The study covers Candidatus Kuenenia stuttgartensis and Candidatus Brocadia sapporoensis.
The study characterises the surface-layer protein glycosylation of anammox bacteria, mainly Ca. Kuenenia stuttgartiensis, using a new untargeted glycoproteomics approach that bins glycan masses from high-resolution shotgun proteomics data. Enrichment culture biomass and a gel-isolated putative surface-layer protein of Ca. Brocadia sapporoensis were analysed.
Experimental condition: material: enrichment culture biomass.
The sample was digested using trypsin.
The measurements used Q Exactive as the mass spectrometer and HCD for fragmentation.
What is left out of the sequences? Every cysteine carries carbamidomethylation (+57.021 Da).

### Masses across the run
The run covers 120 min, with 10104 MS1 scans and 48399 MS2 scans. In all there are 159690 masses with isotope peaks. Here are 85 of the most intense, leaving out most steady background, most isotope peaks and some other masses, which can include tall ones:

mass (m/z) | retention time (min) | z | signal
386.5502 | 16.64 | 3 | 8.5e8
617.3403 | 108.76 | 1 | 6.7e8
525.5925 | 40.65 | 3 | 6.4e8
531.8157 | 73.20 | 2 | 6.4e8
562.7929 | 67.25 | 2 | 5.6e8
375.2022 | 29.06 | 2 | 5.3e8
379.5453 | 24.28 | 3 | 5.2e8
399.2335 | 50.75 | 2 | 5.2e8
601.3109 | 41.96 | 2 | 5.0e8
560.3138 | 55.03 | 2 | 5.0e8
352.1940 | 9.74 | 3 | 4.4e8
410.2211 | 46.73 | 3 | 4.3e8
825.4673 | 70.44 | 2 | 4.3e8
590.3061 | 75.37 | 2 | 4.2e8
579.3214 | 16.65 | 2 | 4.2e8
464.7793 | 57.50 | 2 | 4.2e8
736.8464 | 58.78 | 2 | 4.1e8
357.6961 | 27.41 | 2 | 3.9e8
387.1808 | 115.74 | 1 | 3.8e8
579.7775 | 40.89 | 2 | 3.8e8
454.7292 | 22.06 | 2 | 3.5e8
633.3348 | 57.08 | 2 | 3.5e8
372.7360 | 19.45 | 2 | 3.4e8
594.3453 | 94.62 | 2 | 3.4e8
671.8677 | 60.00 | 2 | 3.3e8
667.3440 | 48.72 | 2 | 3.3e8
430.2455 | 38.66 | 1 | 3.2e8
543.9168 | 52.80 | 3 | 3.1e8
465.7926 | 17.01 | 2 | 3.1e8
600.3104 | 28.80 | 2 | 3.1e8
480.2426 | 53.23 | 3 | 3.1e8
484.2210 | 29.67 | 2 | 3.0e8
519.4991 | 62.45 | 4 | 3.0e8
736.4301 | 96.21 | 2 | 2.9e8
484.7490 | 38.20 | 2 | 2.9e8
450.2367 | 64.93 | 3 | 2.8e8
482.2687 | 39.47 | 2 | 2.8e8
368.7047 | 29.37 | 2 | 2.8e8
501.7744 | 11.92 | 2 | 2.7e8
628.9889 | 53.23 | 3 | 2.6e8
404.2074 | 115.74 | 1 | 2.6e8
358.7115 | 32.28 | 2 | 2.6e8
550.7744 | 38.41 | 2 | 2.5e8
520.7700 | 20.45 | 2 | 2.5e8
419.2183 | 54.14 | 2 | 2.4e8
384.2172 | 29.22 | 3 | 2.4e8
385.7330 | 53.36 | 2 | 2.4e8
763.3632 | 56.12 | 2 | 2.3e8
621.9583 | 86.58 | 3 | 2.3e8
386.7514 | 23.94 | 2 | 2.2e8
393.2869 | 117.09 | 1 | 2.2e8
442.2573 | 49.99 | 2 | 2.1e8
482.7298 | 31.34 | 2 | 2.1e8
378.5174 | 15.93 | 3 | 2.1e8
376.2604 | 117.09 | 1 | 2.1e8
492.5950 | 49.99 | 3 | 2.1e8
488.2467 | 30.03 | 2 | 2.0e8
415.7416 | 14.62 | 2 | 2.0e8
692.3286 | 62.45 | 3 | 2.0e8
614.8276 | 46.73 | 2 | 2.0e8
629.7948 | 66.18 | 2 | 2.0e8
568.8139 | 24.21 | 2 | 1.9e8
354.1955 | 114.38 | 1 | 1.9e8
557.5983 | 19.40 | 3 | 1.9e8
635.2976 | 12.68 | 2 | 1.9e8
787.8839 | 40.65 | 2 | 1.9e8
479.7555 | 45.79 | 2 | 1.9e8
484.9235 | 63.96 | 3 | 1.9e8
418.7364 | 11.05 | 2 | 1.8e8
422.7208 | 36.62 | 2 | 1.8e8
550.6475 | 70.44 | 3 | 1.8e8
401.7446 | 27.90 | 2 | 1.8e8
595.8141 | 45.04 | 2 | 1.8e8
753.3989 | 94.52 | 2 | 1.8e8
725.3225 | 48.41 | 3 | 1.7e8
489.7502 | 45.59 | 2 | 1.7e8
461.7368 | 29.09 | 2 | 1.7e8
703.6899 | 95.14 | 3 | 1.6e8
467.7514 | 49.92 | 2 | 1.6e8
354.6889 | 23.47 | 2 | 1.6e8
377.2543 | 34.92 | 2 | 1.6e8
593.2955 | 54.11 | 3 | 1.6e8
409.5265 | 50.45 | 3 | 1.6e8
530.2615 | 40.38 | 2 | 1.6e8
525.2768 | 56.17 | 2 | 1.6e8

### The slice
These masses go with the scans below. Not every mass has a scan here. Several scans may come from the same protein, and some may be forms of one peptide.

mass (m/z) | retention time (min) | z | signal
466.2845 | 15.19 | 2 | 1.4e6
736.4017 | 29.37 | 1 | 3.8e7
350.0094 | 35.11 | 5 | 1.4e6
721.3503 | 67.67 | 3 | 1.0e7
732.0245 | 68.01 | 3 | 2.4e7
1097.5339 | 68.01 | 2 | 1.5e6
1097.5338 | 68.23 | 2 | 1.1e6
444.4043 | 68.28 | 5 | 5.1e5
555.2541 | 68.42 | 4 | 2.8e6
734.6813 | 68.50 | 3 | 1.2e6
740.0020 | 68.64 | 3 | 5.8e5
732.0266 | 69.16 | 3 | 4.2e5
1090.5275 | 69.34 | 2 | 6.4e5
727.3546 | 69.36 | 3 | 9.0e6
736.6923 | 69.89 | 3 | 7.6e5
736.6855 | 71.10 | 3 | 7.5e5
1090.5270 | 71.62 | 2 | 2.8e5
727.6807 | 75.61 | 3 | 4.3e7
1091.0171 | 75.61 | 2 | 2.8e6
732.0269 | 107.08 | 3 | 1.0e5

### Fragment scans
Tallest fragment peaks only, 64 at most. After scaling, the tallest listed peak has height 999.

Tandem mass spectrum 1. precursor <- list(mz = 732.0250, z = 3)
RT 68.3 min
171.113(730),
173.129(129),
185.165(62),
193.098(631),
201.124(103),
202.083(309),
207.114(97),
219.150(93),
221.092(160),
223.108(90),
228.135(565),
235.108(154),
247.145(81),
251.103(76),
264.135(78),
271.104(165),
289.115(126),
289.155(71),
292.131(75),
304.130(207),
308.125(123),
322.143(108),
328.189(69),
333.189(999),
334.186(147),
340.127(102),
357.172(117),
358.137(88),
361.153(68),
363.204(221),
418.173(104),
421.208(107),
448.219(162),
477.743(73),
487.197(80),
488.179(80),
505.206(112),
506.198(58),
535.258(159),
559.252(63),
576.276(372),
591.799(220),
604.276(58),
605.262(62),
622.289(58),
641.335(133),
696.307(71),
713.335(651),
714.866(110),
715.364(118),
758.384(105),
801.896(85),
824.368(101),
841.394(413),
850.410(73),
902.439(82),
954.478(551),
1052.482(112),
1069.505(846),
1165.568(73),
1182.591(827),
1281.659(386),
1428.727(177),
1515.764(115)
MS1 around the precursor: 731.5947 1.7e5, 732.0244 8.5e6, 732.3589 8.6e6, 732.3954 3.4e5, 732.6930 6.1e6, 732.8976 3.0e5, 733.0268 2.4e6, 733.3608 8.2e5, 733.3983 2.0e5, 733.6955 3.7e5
Assigned peaks:
m/z 333.19: y3 +GSR[+14.0157]
m/z 448.22: y4 +D
m/z 576.28: y5 +Q
m/z 713.34: y6 +H
m/z 357.17: y6(2+)
m/z 841.39: y7 +Q
m/z 954.48: y8 +L
m/z 477.74: y8(2+)
m/z 1069.51: y9 +D
m/z 535.26: y9(2+)
m/z 1182.59: y10 +I
m/z 591.80: y10(2+)
m/z 1281.66: y11 +V
m/z 641.34: y11(2+)
m/z 1428.73: y12 +F
m/z 714.87: y12(2+)
m/z 1515.76: y13 +S
m/z 758.38: y13(2+)
m/z 801.90: y14(2+) +S
m/z 902.44: y16(2+) +SN
m/z 171.11: b2 +VA
m/z 228.14: b3 +G
m/z 559.25: y5-NH3
m/z 696.31: y6-NH3
m/z 824.37: y7-NH3
m/z 1052.48: y9-NH3
m/z 1165.57: y10-NH3
m/z 850.41: y15-NH3(2+)
m/z 193.10: int GY-CO
m/z 202.08: int SN
m/z 207.11: int SF-CO
m/z 219.15: int FV-CO
m/z 221.09: int GY
m/z 223.11: int YS-CO
m/z 235.11: int SF
m/z 247.15: int FV
m/z 251.10: int YS
m/z 271.10: int SNS-H2O
m/z 289.12: int SNS
m/z 292.13: int AGY
m/z 304.13: int SSF-H2O
m/z 308.13: int GYS
m/z 322.14: int SSF
m/z 328.19: int VID
m/z 421.21: int SSFV
m/z 715.36: y12(2+) 13C
Suggested sequence: VAGYSNSSFVIDLQHQDGSR[+14.0157] (confidence 0.85)
Protein: S-layer protein (KsCSTR_09970, A0A6G7GLF5, Kuenenia stuttgartiensis)

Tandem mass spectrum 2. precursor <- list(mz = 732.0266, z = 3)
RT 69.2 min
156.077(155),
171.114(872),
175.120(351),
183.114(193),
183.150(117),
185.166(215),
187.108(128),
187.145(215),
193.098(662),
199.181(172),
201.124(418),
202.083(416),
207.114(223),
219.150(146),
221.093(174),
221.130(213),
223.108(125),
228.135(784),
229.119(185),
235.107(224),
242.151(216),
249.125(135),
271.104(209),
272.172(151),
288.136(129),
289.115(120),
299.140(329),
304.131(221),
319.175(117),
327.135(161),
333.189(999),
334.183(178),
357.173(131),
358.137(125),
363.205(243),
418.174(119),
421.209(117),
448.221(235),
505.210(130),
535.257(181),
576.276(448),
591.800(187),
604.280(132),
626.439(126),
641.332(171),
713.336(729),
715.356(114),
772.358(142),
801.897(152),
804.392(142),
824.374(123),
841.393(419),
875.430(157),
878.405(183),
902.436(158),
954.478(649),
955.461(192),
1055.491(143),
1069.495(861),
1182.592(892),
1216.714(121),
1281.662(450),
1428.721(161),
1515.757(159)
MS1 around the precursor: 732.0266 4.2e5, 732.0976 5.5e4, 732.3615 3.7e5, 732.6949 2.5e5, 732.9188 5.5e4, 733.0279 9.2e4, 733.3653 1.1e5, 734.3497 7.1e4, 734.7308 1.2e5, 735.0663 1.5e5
Assigned peaks: no assignments
Suggested sequence: unknown

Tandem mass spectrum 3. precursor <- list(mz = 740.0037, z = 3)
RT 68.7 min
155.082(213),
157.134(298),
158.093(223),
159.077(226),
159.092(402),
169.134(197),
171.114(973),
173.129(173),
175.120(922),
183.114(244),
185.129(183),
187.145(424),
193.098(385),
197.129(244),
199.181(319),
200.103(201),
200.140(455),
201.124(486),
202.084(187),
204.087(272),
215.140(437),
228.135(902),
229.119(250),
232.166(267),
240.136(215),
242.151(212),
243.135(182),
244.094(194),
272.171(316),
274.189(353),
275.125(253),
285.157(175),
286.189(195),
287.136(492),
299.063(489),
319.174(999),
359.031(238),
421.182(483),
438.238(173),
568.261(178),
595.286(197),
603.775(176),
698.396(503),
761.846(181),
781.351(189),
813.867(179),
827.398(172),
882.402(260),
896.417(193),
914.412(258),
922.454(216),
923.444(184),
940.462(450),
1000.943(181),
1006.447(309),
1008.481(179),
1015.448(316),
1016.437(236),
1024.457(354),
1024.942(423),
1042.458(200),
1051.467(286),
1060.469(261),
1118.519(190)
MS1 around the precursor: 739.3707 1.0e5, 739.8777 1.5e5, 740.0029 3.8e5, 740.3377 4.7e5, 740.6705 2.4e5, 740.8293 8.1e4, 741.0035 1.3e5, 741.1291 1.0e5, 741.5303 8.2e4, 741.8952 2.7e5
Assigned peaks:
m/z 175.12: y1 +R
m/z 319.17: y3 +GS
m/z 940.46: y8
m/z 813.87: y14(2+)
m/z 914.41: y16(2+) +SN
m/z 1024.46: y18(2+) +GY
m/z 171.11: b2 +VA
m/z 228.14: b3 +G
m/z 158.09: y1-NH3
m/z 922.45: y8-H2O
m/z 923.44: y8-NH3
m/z 761.85: y13-NH3(2+)
m/z 1015.45: y18-H2O(2+)
m/z 200.14: a3
Suggested sequence: VAGYSNSSFVIDLQHQDGSR with a calcium ion in place of two protons (+37.947 Da); the site is not settled (confidence 0.40)
Protein: S-layer protein (KsCSTR_09970, A0A6G7GLF5, Kuenenia stuttgartiensis), if the peptide is right

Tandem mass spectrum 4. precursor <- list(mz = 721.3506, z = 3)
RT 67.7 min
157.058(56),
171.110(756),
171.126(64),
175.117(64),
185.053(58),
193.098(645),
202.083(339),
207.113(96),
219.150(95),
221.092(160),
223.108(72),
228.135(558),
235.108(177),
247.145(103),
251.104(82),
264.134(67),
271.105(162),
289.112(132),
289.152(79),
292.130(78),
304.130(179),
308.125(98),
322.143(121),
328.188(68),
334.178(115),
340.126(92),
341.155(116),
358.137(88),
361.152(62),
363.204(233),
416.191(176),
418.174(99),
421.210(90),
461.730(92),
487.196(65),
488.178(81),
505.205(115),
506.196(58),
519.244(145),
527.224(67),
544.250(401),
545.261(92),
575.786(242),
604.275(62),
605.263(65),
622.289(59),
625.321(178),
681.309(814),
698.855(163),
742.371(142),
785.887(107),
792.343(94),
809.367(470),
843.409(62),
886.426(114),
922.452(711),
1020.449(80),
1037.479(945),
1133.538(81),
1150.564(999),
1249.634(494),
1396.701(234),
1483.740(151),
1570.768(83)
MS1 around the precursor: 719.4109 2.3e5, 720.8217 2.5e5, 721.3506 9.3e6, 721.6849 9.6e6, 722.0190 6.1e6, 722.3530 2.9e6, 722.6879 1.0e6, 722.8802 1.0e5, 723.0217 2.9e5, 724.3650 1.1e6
Relative to scan 1, the neutral mass is about 32.02 Da lighter. Shared peaks include scan 1's b3. Shifted by that mass, divided by the ion's charge: that scan's y4 to 416.19, y5 to 544.25, y6 to 681.31, y6(2+) to 341.16, y7 to 809.37.
Assigned peaks:
m/z 416.19: y4
m/z 544.25: y5 +Q
m/z 681.31: y6 +H
m/z 341.16: y6(2+)
m/z 809.37: y7 +Q
m/z 922.45: y8 +L
m/z 461.73: y8(2+)
m/z 1037.48: y9 +D
m/z 519.24: y9(2+)
m/z 1150.56: y10 +I
m/z 575.79: y10(2+)
m/z 1249.63: y11 +V
m/z 625.32: y11(2+)
m/z 1396.70: y12 +F
m/z 698.86: y12(2+)
m/z 1483.74: y13 +S
m/z 742.37: y13(2+)
m/z 1570.77: y14 +S
m/z 785.89: y14(2+)
m/z 886.43: y16(2+) +SN
m/z 228.14: b3 +VAG
m/z 527.22: y5-NH3
m/z 792.34: y7-NH3
m/z 1020.45: y9-NH3
m/z 1133.54: y10-NH3
m/z 193.10: int GY-CO
m/z 202.08: int SN
m/z 207.11: int SF-CO
m/z 219.15: int FV-CO
m/z 221.09: int GY
m/z 223.11: int YS-CO
m/z 235.11: int SF
m/z 247.15: int FV
m/z 251.10: int YS
m/z 292.13: int AGY
m/z 304.13: int SSF-H2O
m/z 308.13: int GYS
m/z 322.14: int SSF
m/z 328.19: int VID
m/z 334.18: int SFV
m/z 421.21: int SSFV
Suggested sequence: VAGYSNSSFVIDLQHQD[-18.0106]GSR (confidence 0.75) / VAGYSNSSFVIDLQHQDGS[-18.0106]R (confidence 0.10)
The fragments leave the site open.
Protein: S-layer protein (KsCSTR_09970, A0A6G7GLF5, Kuenenia stuttgartiensis)

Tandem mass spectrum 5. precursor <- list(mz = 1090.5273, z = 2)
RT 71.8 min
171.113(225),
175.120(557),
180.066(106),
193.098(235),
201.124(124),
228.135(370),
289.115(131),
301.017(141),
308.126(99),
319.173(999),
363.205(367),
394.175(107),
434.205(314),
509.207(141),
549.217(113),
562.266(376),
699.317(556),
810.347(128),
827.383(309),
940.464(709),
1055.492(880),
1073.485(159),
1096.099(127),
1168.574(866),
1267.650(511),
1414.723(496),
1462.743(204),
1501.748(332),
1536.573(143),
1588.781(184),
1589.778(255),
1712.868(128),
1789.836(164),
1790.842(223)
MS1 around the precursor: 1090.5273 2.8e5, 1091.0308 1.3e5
Relative to scan 1, the neutral mass is about 14.01 Da lighter. Shared peaks include scan 1's b2 and b3. Moved by the same mass: scan 1's y3 to 319.17, y4 to 434.21, y5 to 562.27, y6 to 699.32, y7 to 827.38.
Assigned peaks:
m/z 175.12: y1 +R
m/z 319.17: y3 +GS
m/z 434.21: y4 +D
m/z 562.27: y5 +Q
m/z 699.32: y6 +H
m/z 827.38: y7 +Q
m/z 940.46: y8 +L
m/z 1055.49: y9 +D
m/z 1168.57: y10 +I
m/z 1267.65: y11 +V
m/z 1414.72: y12 +F
m/z 1501.75: y13 +S
m/z 1588.78: y14 +S
m/z 1789.84: y16 +SN
m/z 171.11: b2 +VA
m/z 228.14: b3 +G
m/z 810.35: y7-NH3
m/z 289.12: int SNS
m/z 308.13: int GYS
m/z 1589.78: y14 13C
m/z 1790.84: y16 13C
Suggested sequence: VAGYSNSSFVIDLQHQDGSR (confidence 0.99)
Protein: S-layer protein (KsCSTR_09970, A0A6G7GLF5, Kuenenia stuttgartiensis)

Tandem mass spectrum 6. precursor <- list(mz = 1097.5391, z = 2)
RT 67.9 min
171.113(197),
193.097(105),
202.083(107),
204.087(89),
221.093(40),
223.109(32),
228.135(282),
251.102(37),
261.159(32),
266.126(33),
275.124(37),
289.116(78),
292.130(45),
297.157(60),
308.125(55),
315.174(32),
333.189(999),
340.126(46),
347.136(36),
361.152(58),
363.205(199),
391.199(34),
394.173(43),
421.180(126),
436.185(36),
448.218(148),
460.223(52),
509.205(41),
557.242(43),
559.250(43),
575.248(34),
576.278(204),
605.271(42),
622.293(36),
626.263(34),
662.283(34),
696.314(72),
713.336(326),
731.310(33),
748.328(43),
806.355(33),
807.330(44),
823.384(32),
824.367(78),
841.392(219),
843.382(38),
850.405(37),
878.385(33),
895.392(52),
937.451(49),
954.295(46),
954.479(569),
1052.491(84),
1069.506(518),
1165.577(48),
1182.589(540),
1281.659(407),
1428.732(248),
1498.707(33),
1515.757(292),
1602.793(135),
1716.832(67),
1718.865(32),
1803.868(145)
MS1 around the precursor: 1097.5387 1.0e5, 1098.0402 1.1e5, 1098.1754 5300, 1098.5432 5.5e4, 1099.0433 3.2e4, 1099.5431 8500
The same neutral mass as scan 1, in a different charge state and at about the same time. Shared peaks include scan 1's y6, y7, y8, y9, y10, y11, y12 and y13.
Assigned peaks:
m/z 333.19: y3 +GSR[+14.0157]
m/z 448.22: y4 +D
m/z 576.28: y5 +Q
m/z 713.34: y6 +H
m/z 841.39: y7 +Q
m/z 954.48: y8 +L
m/z 1069.51: y9 +D
m/z 1182.59: y10 +I
m/z 1281.66: y11 +V
m/z 1428.73: y12 +F
m/z 1515.76: y13 +S
m/z 1602.79: y14 +S
m/z 1716.83: y15 +N
m/z 1803.87: y16 +S
m/z 171.11: b2 +VA
m/z 228.14: b3 +G
m/z 391.20: b4 +Y
m/z 559.25: y5-NH3
m/z 696.31: y6-NH3
m/z 823.38: y7-H2O
m/z 824.37: y7-NH3
m/z 937.45: y8-NH3
m/z 850.41: y15-NH3(2+)
m/z 460.22: b5-H2O
m/z 575.25: b6-NH3
m/z 662.28: b7-NH3
m/z 748.33: b8-H2O
m/z 895.39: b9-H2O
m/z 363.21: a4
m/z 193.10: int GY-CO
m/z 202.08: int SN
m/z 221.09: int GY
m/z 223.11: int YS-CO
m/z 251.10: int YS
m/z 266.13: int QH
m/z 289.12: int SNS
m/z 292.13: int AGY
m/z 308.13: int GYS
m/z 436.19: int NSSF
Suggested sequence: VAGYSNSSFVIDLQHQDGSR[+14.0157] (confidence 0.85)
Protein: S-layer protein (KsCSTR_09970, A0A6G7GLF5, Kuenenia stuttgartiensis)

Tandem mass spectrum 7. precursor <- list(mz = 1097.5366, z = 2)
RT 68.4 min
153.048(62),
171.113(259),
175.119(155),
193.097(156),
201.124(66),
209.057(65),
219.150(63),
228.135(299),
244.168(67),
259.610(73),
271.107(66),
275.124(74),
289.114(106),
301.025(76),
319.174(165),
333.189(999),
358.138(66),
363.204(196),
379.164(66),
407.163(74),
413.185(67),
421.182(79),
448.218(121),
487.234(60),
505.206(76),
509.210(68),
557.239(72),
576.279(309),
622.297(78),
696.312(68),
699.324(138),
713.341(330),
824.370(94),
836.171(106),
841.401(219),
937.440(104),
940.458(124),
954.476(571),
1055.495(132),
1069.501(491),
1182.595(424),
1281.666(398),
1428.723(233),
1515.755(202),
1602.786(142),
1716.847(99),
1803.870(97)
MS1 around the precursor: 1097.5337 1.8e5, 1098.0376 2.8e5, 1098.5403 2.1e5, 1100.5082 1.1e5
Assigned peaks: no assignments
Suggested sequence: no reliable match

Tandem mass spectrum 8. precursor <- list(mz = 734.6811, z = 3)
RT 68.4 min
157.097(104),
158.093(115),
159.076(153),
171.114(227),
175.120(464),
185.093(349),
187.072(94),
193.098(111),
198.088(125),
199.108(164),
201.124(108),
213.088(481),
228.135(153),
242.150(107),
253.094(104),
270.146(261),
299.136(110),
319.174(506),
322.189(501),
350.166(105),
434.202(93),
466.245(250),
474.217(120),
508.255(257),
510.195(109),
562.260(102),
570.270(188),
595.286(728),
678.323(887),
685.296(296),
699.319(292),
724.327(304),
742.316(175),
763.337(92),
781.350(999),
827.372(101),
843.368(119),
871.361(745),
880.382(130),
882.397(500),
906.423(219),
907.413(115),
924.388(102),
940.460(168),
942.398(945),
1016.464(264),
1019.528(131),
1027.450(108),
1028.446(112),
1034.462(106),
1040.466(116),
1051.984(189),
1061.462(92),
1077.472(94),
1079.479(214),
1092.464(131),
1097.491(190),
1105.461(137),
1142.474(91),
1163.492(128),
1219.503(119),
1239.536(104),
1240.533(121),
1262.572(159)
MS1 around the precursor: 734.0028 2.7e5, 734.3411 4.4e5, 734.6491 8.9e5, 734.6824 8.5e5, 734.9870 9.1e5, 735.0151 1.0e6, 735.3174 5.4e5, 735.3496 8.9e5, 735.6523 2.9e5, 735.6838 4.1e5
Relative to scan 5, the neutral mass is about 21.98 Da heavier. The peaks in common include that scan's b3, y1, y3, y4, y5, y6, y7 and y8. Moved by the same mass: that scan's y9 to 1077.47.
Assigned peaks:
m/z 175.12: y1 +R
m/z 319.17: y3 +GS
m/z 434.20: y4 +D
m/z 562.26: y5 +Q
m/z 699.32: y6 +H
m/z 350.17: y6(2+)
m/z 827.37: y7 +Q
m/z 940.46: y8 +L
m/z 1077.47: y9 +D[+21.9819]
m/z 906.42: y16(2+)
m/z 1016.46: y18(2+) +GY
m/z 1051.98: y19(2+) +A
m/z 171.11: b2 +VA
m/z 228.14: b3 +G
m/z 1262.57: b12
m/z 158.09: y1-NH3
Suggested sequence: VAGYSNSSFVIDLQHQDGSR and a sodium ion in place of a proton (+21.982 Da), position not fixed by the fragments (confidence 0.90)
Protein: S-layer protein (KsCSTR_09970, A0A6G7GLF5, Kuenenia stuttgartiensis)

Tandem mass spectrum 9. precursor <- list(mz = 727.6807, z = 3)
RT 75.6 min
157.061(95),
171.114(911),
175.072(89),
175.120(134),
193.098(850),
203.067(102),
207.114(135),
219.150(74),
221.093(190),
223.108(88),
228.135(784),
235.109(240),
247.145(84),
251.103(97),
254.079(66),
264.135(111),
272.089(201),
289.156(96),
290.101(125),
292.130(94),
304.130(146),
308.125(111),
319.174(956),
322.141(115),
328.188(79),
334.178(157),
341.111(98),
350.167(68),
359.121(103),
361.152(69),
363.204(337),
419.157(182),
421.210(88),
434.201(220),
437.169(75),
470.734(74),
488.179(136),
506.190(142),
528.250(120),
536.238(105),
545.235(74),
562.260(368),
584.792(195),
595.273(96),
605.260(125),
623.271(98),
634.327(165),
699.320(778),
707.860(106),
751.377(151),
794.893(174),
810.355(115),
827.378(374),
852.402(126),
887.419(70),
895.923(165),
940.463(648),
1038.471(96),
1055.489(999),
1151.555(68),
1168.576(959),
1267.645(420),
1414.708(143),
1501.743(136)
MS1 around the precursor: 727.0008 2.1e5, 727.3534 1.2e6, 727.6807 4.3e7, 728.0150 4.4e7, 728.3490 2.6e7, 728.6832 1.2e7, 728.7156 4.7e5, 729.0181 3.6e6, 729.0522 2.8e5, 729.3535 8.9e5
Against scan 5, this peptide measures about 0.98 Da heavier. The peaks in common include that scan's y6, y7, y8, y9, y10, y11, y12 and y13.
Assigned peaks:
m/z 175.12: y1 +R
m/z 319.17: y3 +GS
m/z 434.20: y4 +D
m/z 562.26: y5 +Q
m/z 699.32: y6 +H
m/z 350.17: y6(2+)
m/z 827.38: y7 +Q
m/z 940.46: y8 +L
m/z 470.73: y8(2+)
m/z 1055.49: y9 +D
m/z 528.25: y9(2+)
m/z 1168.58: y10 +I
m/z 584.79: y10(2+)
m/z 1267.65: y11 +V
m/z 634.33: y11(2+)
m/z 1414.71: y12 +F
m/z 707.86: y12(2+)
m/z 1501.74: y13 +S
m/z 751.38: y13(2+)
m/z 794.89: y14(2+) +S
m/z 852.40: y15(2+) +N[+0.9840]
m/z 895.92: y16(2+) +S
m/z 171.11: b2 +VA
m/z 228.14: b3 +G
m/z 545.24: y5-NH3
m/z 810.36: y7-NH3
m/z 1038.47: y9-NH3
m/z 1151.56: y10-NH3
m/z 157.06: int SS-H2O
m/z 175.07: int SS
m/z 193.10: int GY-CO
m/z 203.07: int SN[+0.9840]
m/z 207.11: int SF-CO
m/z 219.15: int FV-CO
m/z 221.09: int GY
m/z 223.11: int YS-CO
m/z 235.11: int SF
m/z 247.15: int FV
m/z 251.10: int YS
m/z 272.09: int SN[+0.9840]S-H2O
m/z 290.10: int SN[+0.9840]S
m/z 292.13: int AGY
m/z 304.13: int SSF-H2O
m/z 308.13: int GYS
m/z 322.14: int SSF
m/z 328.19: int VID
m/z 334.18: int SFV
m/z 421.21: int SSFV
m/z 437.17: int N[+0.9840]SSF
Suggested sequence: VAGYSN[+0.9840]SSFVIDLQHQDGSR (confidence 0.99)
Protein: S-layer protein (KsCSTR_09970, A0A6G7GLF5, Kuenenia stuttgartiensis)

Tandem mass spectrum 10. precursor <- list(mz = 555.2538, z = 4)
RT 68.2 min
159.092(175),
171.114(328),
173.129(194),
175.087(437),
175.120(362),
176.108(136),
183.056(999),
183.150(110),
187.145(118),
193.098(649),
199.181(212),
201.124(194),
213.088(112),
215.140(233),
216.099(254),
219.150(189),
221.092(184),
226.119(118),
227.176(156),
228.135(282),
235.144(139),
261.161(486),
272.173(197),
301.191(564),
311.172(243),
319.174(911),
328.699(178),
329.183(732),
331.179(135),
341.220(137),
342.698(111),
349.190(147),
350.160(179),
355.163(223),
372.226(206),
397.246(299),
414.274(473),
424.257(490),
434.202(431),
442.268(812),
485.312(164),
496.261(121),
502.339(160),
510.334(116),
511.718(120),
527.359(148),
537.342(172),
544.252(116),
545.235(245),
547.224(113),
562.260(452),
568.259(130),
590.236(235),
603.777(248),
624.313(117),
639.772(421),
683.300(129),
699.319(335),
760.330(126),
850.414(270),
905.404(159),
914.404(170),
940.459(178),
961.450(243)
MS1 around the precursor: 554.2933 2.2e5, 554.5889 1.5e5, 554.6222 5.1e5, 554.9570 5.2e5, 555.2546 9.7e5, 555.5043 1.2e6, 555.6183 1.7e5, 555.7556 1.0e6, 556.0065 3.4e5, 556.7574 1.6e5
Relative to scan 5, the neutral mass is about 37.95 Da heavier. Shared peaks include scan 5's b2, b3, y1, y3, y4, y5, y6 and y8.
Assigned peaks:
m/z 175.12: y1 +R
m/z 319.17: y3 +GS
m/z 434.20: y4 +D
m/z 562.26: y5 +Q
m/z 699.32: y6 +H
m/z 350.16: y6(2+)
m/z 940.46: y8 +LQ
m/z 547.22: y9(2+) +D[+37.9469]
m/z 914.40: y16(2+)
m/z 683.30: y18(3+) +GY
m/z 171.11: b2 +VA
m/z 228.14: b3 +G
m/z 544.25: y5-H2O
m/z 545.24: y5-NH3
m/z 905.40: y16-H2O(2+)
Suggested sequence: VAGYSNSSFVIDLQHQDGSR with a calcium ion in place of two protons (+37.947 Da) (unlocalised) (confidence 0.90)
Protein: S-layer protein (KsCSTR_09970, A0A6G7GLF5, Kuenenia stuttgartiensis)

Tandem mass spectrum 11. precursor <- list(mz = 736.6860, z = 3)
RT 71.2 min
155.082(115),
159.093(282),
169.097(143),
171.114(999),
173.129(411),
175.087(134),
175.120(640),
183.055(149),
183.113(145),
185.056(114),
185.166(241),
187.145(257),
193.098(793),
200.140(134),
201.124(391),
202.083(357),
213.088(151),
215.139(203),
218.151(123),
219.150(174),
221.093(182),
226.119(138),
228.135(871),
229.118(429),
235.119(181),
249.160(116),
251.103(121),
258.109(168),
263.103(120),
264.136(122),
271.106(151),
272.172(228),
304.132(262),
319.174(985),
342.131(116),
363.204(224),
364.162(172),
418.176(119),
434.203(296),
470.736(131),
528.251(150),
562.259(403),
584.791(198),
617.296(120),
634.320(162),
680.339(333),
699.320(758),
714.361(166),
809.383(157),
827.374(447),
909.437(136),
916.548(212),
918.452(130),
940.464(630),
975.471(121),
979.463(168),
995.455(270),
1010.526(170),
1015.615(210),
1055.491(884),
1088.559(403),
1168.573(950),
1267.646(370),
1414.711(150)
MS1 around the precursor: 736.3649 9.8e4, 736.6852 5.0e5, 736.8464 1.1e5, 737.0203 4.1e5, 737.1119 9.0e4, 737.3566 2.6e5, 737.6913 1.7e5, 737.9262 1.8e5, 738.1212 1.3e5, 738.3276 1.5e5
Assigned peaks:
m/z 175.12: y1 +R
m/z 319.17: y3 +GS
m/z 434.20: y4 +D
m/z 562.26: y5 +Q
m/z 699.32: y6 +H
m/z 827.37: y7 +Q
m/z 940.46: y8 +L
m/z 470.74: y8(2+)
m/z 1055.49: y9 +D
m/z 528.25: y9(2+)
m/z 1168.57: y10 +I
m/z 584.79: y10(2+)
m/z 1267.65: y11 +V
m/z 634.32: y11(2+)
m/z 1414.71: y12 +F
m/z 909.44: y16(2+)
m/z 171.11: b2 +VA
m/z 228.14: b3 +G
m/z 200.14: a3
m/z 193.10: int GY-CO
m/z 201.12: int ID-CO
m/z 202.08: int NS
m/z 221.09: int GY
m/z 229.12: int ID
Suggested sequence: VAGYS[+27.9949]NSSFVIDLQHQDGSR (confidence 0.30) / VAGYSNS[+27.9949]SFVIDLQHQDGSR (confidence 0.30) / VAGYSNSS[+27.9949]FVIDLQHQDGSR (confidence 0.30)
The fragments leave the site open.
Protein: S-layer protein (KsCSTR_09970, A0A6G7GLF5, Kuenenia stuttgartiensis)

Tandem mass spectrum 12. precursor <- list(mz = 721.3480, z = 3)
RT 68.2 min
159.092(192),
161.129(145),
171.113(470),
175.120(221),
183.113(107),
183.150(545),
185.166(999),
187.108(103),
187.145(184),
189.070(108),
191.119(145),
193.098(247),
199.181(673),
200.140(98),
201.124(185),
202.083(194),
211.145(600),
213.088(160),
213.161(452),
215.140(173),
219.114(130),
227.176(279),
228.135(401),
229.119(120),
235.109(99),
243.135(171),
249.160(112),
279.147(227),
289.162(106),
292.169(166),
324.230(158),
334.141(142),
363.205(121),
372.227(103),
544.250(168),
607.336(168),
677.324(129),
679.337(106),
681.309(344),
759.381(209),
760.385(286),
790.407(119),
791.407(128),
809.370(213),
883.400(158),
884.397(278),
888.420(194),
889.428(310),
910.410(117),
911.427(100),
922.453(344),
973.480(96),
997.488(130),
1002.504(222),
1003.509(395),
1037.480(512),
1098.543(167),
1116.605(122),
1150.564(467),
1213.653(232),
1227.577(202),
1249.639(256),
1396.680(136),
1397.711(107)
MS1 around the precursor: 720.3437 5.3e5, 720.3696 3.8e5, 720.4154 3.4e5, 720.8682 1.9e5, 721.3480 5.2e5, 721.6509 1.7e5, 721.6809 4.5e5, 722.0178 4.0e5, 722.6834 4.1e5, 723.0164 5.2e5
Relative to scan 5, the neutral mass is about 18.02 Da lighter. Shared peaks include that scan's b2, b3 and y1. Moved by the same mass: that scan's y5 to 544.25, y6 to 681.31, y7 to 809.37, y8 to 922.45, y9 to 1037.48.
Assigned peaks:
m/z 175.12: y1 +R
m/z 544.25: y5
m/z 681.31: y6 +H
m/z 809.37: y7 +Q
m/z 922.45: y8 +L
m/z 1037.48: y9 +D
m/z 1150.56: y10 +I
m/z 1249.64: y11 +V
m/z 171.11: b2 +VA
m/z 228.14: b3 +G
m/z 200.14: a3
Suggested sequence: VAGYSNSSFVIDLQHQD[-18.0106]GSR (confidence 0.75) / VAGYSNSSFVIDLQHQDGS[-18.0106]R (confidence 0.10)
The fragments leave the site open.
Protein: S-layer protein (KsCSTR_09970, A0A6G7GLF5, Kuenenia stuttgartiensis)

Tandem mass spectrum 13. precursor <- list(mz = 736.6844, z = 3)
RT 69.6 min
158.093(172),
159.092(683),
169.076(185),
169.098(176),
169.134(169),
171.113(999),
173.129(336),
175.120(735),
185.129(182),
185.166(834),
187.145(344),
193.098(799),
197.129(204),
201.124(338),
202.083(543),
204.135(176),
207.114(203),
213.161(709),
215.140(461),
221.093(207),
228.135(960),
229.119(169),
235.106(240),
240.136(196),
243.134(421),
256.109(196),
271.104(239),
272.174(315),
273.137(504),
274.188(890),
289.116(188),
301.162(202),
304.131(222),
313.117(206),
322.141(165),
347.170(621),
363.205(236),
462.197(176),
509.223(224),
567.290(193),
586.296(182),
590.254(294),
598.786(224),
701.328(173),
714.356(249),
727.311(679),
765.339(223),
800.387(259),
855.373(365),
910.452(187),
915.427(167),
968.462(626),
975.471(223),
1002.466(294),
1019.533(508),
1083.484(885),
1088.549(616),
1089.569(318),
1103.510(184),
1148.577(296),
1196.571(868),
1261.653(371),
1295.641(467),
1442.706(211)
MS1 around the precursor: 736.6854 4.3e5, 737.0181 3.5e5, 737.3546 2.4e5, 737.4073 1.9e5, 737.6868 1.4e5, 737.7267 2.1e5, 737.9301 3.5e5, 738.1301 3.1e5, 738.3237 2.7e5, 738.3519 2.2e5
Against scan 5, this peptide measures about 27.99 Da heavier. Recurring here: scan 5's b2, b3 and y1. Moved by the same mass: scan 5's y3 to 347.17, y4 to 462.20, y5 to 590.25, y6 to 727.31, y7 to 855.37.
Assigned peaks:
m/z 175.12: y1 +R
m/z 347.17: y3 +GS[+27.9949]
m/z 462.20: y4 +D
m/z 590.25: y5 +Q
m/z 727.31: y6 +H
m/z 855.37: y7 +Q
m/z 968.46: y8 +L
m/z 1083.48: y9 +D
m/z 1196.57: y10 +I
m/z 598.79: y10(2+)
m/z 1295.64: y11 +V
m/z 1442.71: y12 +F
m/z 171.11: b2 +VA
m/z 228.14: b3 +G
m/z 158.09: y1-NH3
m/z 271.10: int SNS-H2O
m/z 289.12: int SNS
m/z 304.13: int SSF-H2O
m/z 322.14: int SSF
Suggested sequence: VAGYSNSSFVIDLQHQDGS[+27.9949]R (confidence 0.90)
Protein: S-layer protein (KsCSTR_09970, A0A6G7GLF5, Kuenenia stuttgartiensis)

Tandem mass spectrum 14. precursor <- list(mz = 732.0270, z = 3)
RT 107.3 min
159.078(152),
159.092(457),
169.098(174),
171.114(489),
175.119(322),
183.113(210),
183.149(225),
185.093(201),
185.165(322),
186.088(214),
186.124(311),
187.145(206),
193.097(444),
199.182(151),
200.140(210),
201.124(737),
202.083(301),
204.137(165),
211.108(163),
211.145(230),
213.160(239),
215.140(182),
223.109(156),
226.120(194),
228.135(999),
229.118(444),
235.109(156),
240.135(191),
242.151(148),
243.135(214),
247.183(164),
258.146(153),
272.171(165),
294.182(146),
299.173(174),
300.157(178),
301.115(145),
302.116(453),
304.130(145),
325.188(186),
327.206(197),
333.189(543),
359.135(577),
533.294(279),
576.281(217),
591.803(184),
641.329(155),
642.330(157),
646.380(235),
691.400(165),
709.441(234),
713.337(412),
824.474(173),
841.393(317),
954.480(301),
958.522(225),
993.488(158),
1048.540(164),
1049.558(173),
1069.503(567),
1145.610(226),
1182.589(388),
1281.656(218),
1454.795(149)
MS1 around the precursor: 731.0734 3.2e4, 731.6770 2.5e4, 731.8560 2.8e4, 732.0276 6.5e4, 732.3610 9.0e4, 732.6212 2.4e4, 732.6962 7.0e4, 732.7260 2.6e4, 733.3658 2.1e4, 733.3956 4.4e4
Assigned peaks:
m/z 333.19: y3 +GSR[+14.0157]
m/z 576.28: y5 +QD
m/z 713.34: y6 +H
m/z 841.39: y7 +Q
m/z 954.48: y8 +L
m/z 1069.50: y9 +D
m/z 1182.59: y10 +I
m/z 591.80: y10(2+)
m/z 1281.66: y11 +V
m/z 641.33: y11(2+)
m/z 171.11: b2 +VA
m/z 228.14: b3 +G
m/z 200.14: a3
m/z 301.12: int QDG
Suggested sequence: VAGYSNSSFVIDLQHQDGSR[+14.0157] (confidence 0.45) / VAGYSNSSFVIDLQHQD[+14.0157]GSR (confidence 0.20)
The fragments leave the site open.
Protein: S-layer protein (KsCSTR_09970, A0A6G7GLF5, Kuenenia stuttgartiensis), if the peptide is right

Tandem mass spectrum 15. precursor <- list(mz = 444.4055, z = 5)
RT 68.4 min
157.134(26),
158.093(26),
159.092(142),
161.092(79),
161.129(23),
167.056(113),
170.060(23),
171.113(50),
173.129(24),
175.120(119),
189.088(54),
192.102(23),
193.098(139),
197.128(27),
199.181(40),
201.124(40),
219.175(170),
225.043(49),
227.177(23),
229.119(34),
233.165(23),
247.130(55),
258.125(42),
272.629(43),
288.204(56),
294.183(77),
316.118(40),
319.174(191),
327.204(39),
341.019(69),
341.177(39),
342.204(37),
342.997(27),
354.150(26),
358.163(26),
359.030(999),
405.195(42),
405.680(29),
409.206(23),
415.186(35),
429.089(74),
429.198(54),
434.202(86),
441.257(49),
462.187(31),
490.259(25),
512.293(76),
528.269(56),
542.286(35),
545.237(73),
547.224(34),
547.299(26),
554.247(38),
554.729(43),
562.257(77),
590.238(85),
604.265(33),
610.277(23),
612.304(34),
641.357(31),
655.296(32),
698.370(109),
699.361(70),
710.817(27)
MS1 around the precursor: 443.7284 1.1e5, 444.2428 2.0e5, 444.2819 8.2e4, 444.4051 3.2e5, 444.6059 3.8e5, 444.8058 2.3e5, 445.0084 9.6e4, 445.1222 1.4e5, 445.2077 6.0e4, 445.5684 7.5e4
Assigned peaks:
m/z 175.12: y1 +R
m/z 319.17: y3 +GS
m/z 434.20: y4 +D
m/z 562.26: y5 +Q
m/z 547.22: y9(2+)
m/z 171.11: b2 +VA
m/z 158.09: y1-NH3
m/z 545.24: y5-NH3
m/z 272.63: y5-H2O(2+)
m/z 405.68: y7-NH3(2+)
Suggested sequence: VAGYSNSSFVIDLQHQDGSR plus a calcium ion in place of two protons (+37.947 Da), site not determined (confidence 0.40)
Protein: S-layer protein (KsCSTR_09970, A0A6G7GLF5, Kuenenia stuttgartiensis), if the peptide is right

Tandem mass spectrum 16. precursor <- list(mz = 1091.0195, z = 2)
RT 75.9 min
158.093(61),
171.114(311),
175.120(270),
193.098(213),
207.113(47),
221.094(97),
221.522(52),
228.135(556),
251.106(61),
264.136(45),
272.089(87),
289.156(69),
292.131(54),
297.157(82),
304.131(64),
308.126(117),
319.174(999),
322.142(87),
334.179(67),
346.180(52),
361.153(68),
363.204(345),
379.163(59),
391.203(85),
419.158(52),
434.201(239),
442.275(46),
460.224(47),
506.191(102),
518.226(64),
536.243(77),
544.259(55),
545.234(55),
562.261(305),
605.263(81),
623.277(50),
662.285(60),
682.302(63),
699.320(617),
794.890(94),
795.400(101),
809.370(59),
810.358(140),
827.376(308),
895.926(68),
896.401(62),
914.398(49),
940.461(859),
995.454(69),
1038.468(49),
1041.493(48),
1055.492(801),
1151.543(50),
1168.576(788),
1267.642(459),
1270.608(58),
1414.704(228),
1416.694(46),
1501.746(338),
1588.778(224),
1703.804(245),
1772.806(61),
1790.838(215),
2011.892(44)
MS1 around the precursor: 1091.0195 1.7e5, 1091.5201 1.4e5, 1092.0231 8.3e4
Same neutral mass as scan 9, at another charge and at about the same time. Recurring here: scan 9's y8, y9, y10, y11, y12, y13, y14(2+) and y16(2+).
Assigned peaks:
m/z 175.12: y1 +R
m/z 319.17: y3 +GS
m/z 434.20: y4 +D
m/z 562.26: y5 +Q
m/z 699.32: y6 +H
m/z 827.38: y7 +Q
m/z 940.46: y8 +L
m/z 1055.49: y9 +D
m/z 1168.58: y10 +I
m/z 1267.64: y11 +V
m/z 1414.70: y12 +F
m/z 1501.75: y13 +S
m/z 1588.78: y14 +S
m/z 794.89: y14(2+)
m/z 1703.80: y15 +N[+0.9840]
m/z 1790.84: y16 +S
m/z 895.93: y16(2+)
m/z 1041.49: y19(2+) +AGY
m/z 171.11: b2 +VA
m/z 228.14: b3 +G
m/z 391.20: b4 +Y
m/z 914.40: b9
m/z 158.09: y1-NH3
m/z 545.23: y5-NH3
m/z 809.37: y7-H2O
m/z 810.36: y7-NH3
m/z 1038.47: y9-NH3
m/z 1151.54: y10-NH3
m/z 460.22: b5-H2O
m/z 662.29: b7-H2O
m/z 995.45: b10-H2O
m/z 363.20: a4
m/z 193.10: int GY-CO
m/z 221.09: int GY
m/z 251.11: int YS
m/z 292.13: int AGY
m/z 304.13: int SSF-H2O
m/z 308.13: int GYS
m/z 322.14: int SSF
m/z 334.18: int SFV
m/z 379.16: int AGYS
Suggested sequence: VAGYSN[+0.9840]SSFVIDLQHQDGSR (confidence 0.99)
Protein: S-layer protein (KsCSTR_09970, A0A6G7GLF5, Kuenenia stuttgartiensis)

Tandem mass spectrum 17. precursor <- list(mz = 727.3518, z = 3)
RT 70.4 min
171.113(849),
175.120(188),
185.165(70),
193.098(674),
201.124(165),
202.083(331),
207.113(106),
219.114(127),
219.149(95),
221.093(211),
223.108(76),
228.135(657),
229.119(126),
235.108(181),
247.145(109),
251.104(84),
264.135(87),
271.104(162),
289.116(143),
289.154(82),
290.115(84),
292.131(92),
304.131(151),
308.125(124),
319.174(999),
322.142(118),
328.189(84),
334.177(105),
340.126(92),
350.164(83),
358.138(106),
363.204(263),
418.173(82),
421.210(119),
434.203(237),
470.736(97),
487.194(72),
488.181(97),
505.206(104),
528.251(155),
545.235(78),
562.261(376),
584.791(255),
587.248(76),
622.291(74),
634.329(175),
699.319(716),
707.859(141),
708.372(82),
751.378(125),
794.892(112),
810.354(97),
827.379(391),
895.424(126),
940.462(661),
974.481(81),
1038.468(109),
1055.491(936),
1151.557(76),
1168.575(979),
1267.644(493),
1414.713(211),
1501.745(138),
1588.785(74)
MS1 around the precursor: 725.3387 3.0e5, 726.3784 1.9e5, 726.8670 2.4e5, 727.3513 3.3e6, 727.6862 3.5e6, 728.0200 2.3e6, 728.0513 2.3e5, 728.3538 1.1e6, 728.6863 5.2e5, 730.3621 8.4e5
Same neutral mass as scan 5, at another charge. Recurring here: scan 5's y7, y8, y9, y10, y11, y12, y13 and y14.
Assigned peaks:
m/z 175.12: y1 +R
m/z 319.17: y3 +GS
m/z 434.20: y4 +D
m/z 562.26: y5 +Q
m/z 699.32: y6 +H
m/z 350.16: y6(2+)
m/z 827.38: y7 +Q
m/z 940.46: y8 +L
m/z 470.74: y8(2+)
m/z 1055.49: y9 +D
m/z 528.25: y9(2+)
m/z 1168.58: y10 +I
m/z 584.79: y10(2+)
m/z 1267.64: y11 +V
m/z 634.33: y11(2+)
m/z 1414.71: y12 +F
m/z 707.86: y12(2+)
m/z 1501.75: y13 +S
m/z 751.38: y13(2+)
m/z 1588.79: y14 +S
m/z 794.89: y14(2+)
m/z 895.42: y16(2+) +SN
m/z 171.11: b2 +VA
m/z 228.14: b3 +G
m/z 545.24: y5-NH3
m/z 810.35: y7-NH3
m/z 1038.47: y9-NH3
m/z 1151.56: y10-NH3
m/z 193.10: int GY-CO
m/z 201.12: int ID-CO
m/z 202.08: int SN
m/z 207.11: int SF-CO
m/z 219.15: int FV-CO
m/z 221.09: int GY
m/z 223.11: int YS-CO
m/z 229.12: int ID
m/z 235.11: int SF
m/z 247.15: int FV
m/z 251.10: int YS
m/z 271.10: int SNS-H2O
m/z 289.12: int SNS
m/z 290.12: int GYS-H2O
m/z 292.13: int AGY
m/z 304.13: int SSF-H2O
m/z 308.13: int GYS
m/z 322.14: int SSF
m/z 328.19: int VID
m/z 334.18: int SFV
m/z 421.21: int SSFV
Suggested sequence: VAGYSNSSFVIDLQHQDGSR (confidence 0.99)
Protein: S-layer protein (KsCSTR_09970, A0A6G7GLF5, Kuenenia stuttgartiensis)

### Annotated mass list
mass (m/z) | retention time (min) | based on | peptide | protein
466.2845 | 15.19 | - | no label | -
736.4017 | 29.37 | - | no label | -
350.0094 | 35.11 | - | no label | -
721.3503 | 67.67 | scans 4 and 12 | VAGYSNSSFVIDLQHQD[-18.0106]GSR (site uncertain) | S-layer protein (A0A6G7GLF5)
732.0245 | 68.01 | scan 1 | VAGYSNSSFVIDLQHQDGSR[+14.0157] | S-layer protein (A0A6G7GLF5)
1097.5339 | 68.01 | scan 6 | VAGYSNSSFVIDLQHQDGSR[+14.0157] | S-layer protein (A0A6G7GLF5)
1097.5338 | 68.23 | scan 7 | no label | -
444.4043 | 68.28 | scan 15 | VAGYSNSSFVIDLQHQDGSR and a calcium ion in place of two protons (+37.947 Da), position not fixed by the fragments (only a guess) | S-layer protein (A0A6G7GLF5), if the peptide is right
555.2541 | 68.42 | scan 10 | VAGYSNSSFVIDLQHQDGSR with a calcium ion in place of two protons (+37.947 Da) (unlocalised) | S-layer protein (A0A6G7GLF5)
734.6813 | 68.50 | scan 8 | VAGYSNSSFVIDLQHQDGSR with a sodium ion in place of a proton (+21.982 Da); the site is not settled | S-layer protein (A0A6G7GLF5)
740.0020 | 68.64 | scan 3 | VAGYSNSSFVIDLQHQDGSR with a calcium ion in place of two protons (+37.947 Da); the site is not settled (only a guess) | S-layer protein (A0A6G7GLF5), if the peptide is right
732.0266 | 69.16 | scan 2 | no label | -
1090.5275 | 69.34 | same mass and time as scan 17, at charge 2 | VAGYSNSSFVIDLQHQDGSR | S-layer protein (A0A6G7GLF5)
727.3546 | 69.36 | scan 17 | VAGYSNSSFVIDLQHQDGSR | S-layer protein (A0A6G7GLF5)
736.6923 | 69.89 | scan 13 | VAGYSNSSFVIDLQHQDGS[+27.9949]R | S-layer protein (A0A6G7GLF5)
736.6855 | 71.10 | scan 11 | VAGYS[+27.9949]NSSFVIDLQHQDGSR (site uncertain) | S-layer protein (A0A6G7GLF5)
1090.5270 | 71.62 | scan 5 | VAGYSNSSFVIDLQHQDGSR | S-layer protein (A0A6G7GLF5)
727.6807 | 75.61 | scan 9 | VAGYSN[+0.9840]SSFVIDLQHQDGSR | S-layer protein (A0A6G7GLF5)
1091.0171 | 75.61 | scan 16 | VAGYSN[+0.9840]SSFVIDLQHQDGSR | S-layer protein (A0A6G7GLF5)
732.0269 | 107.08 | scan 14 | VAGYSNSSFVIDLQHQDGSR[+14.0157] (only a guess) | S-layer protein (A0A6G7GLF5), if the peptide is right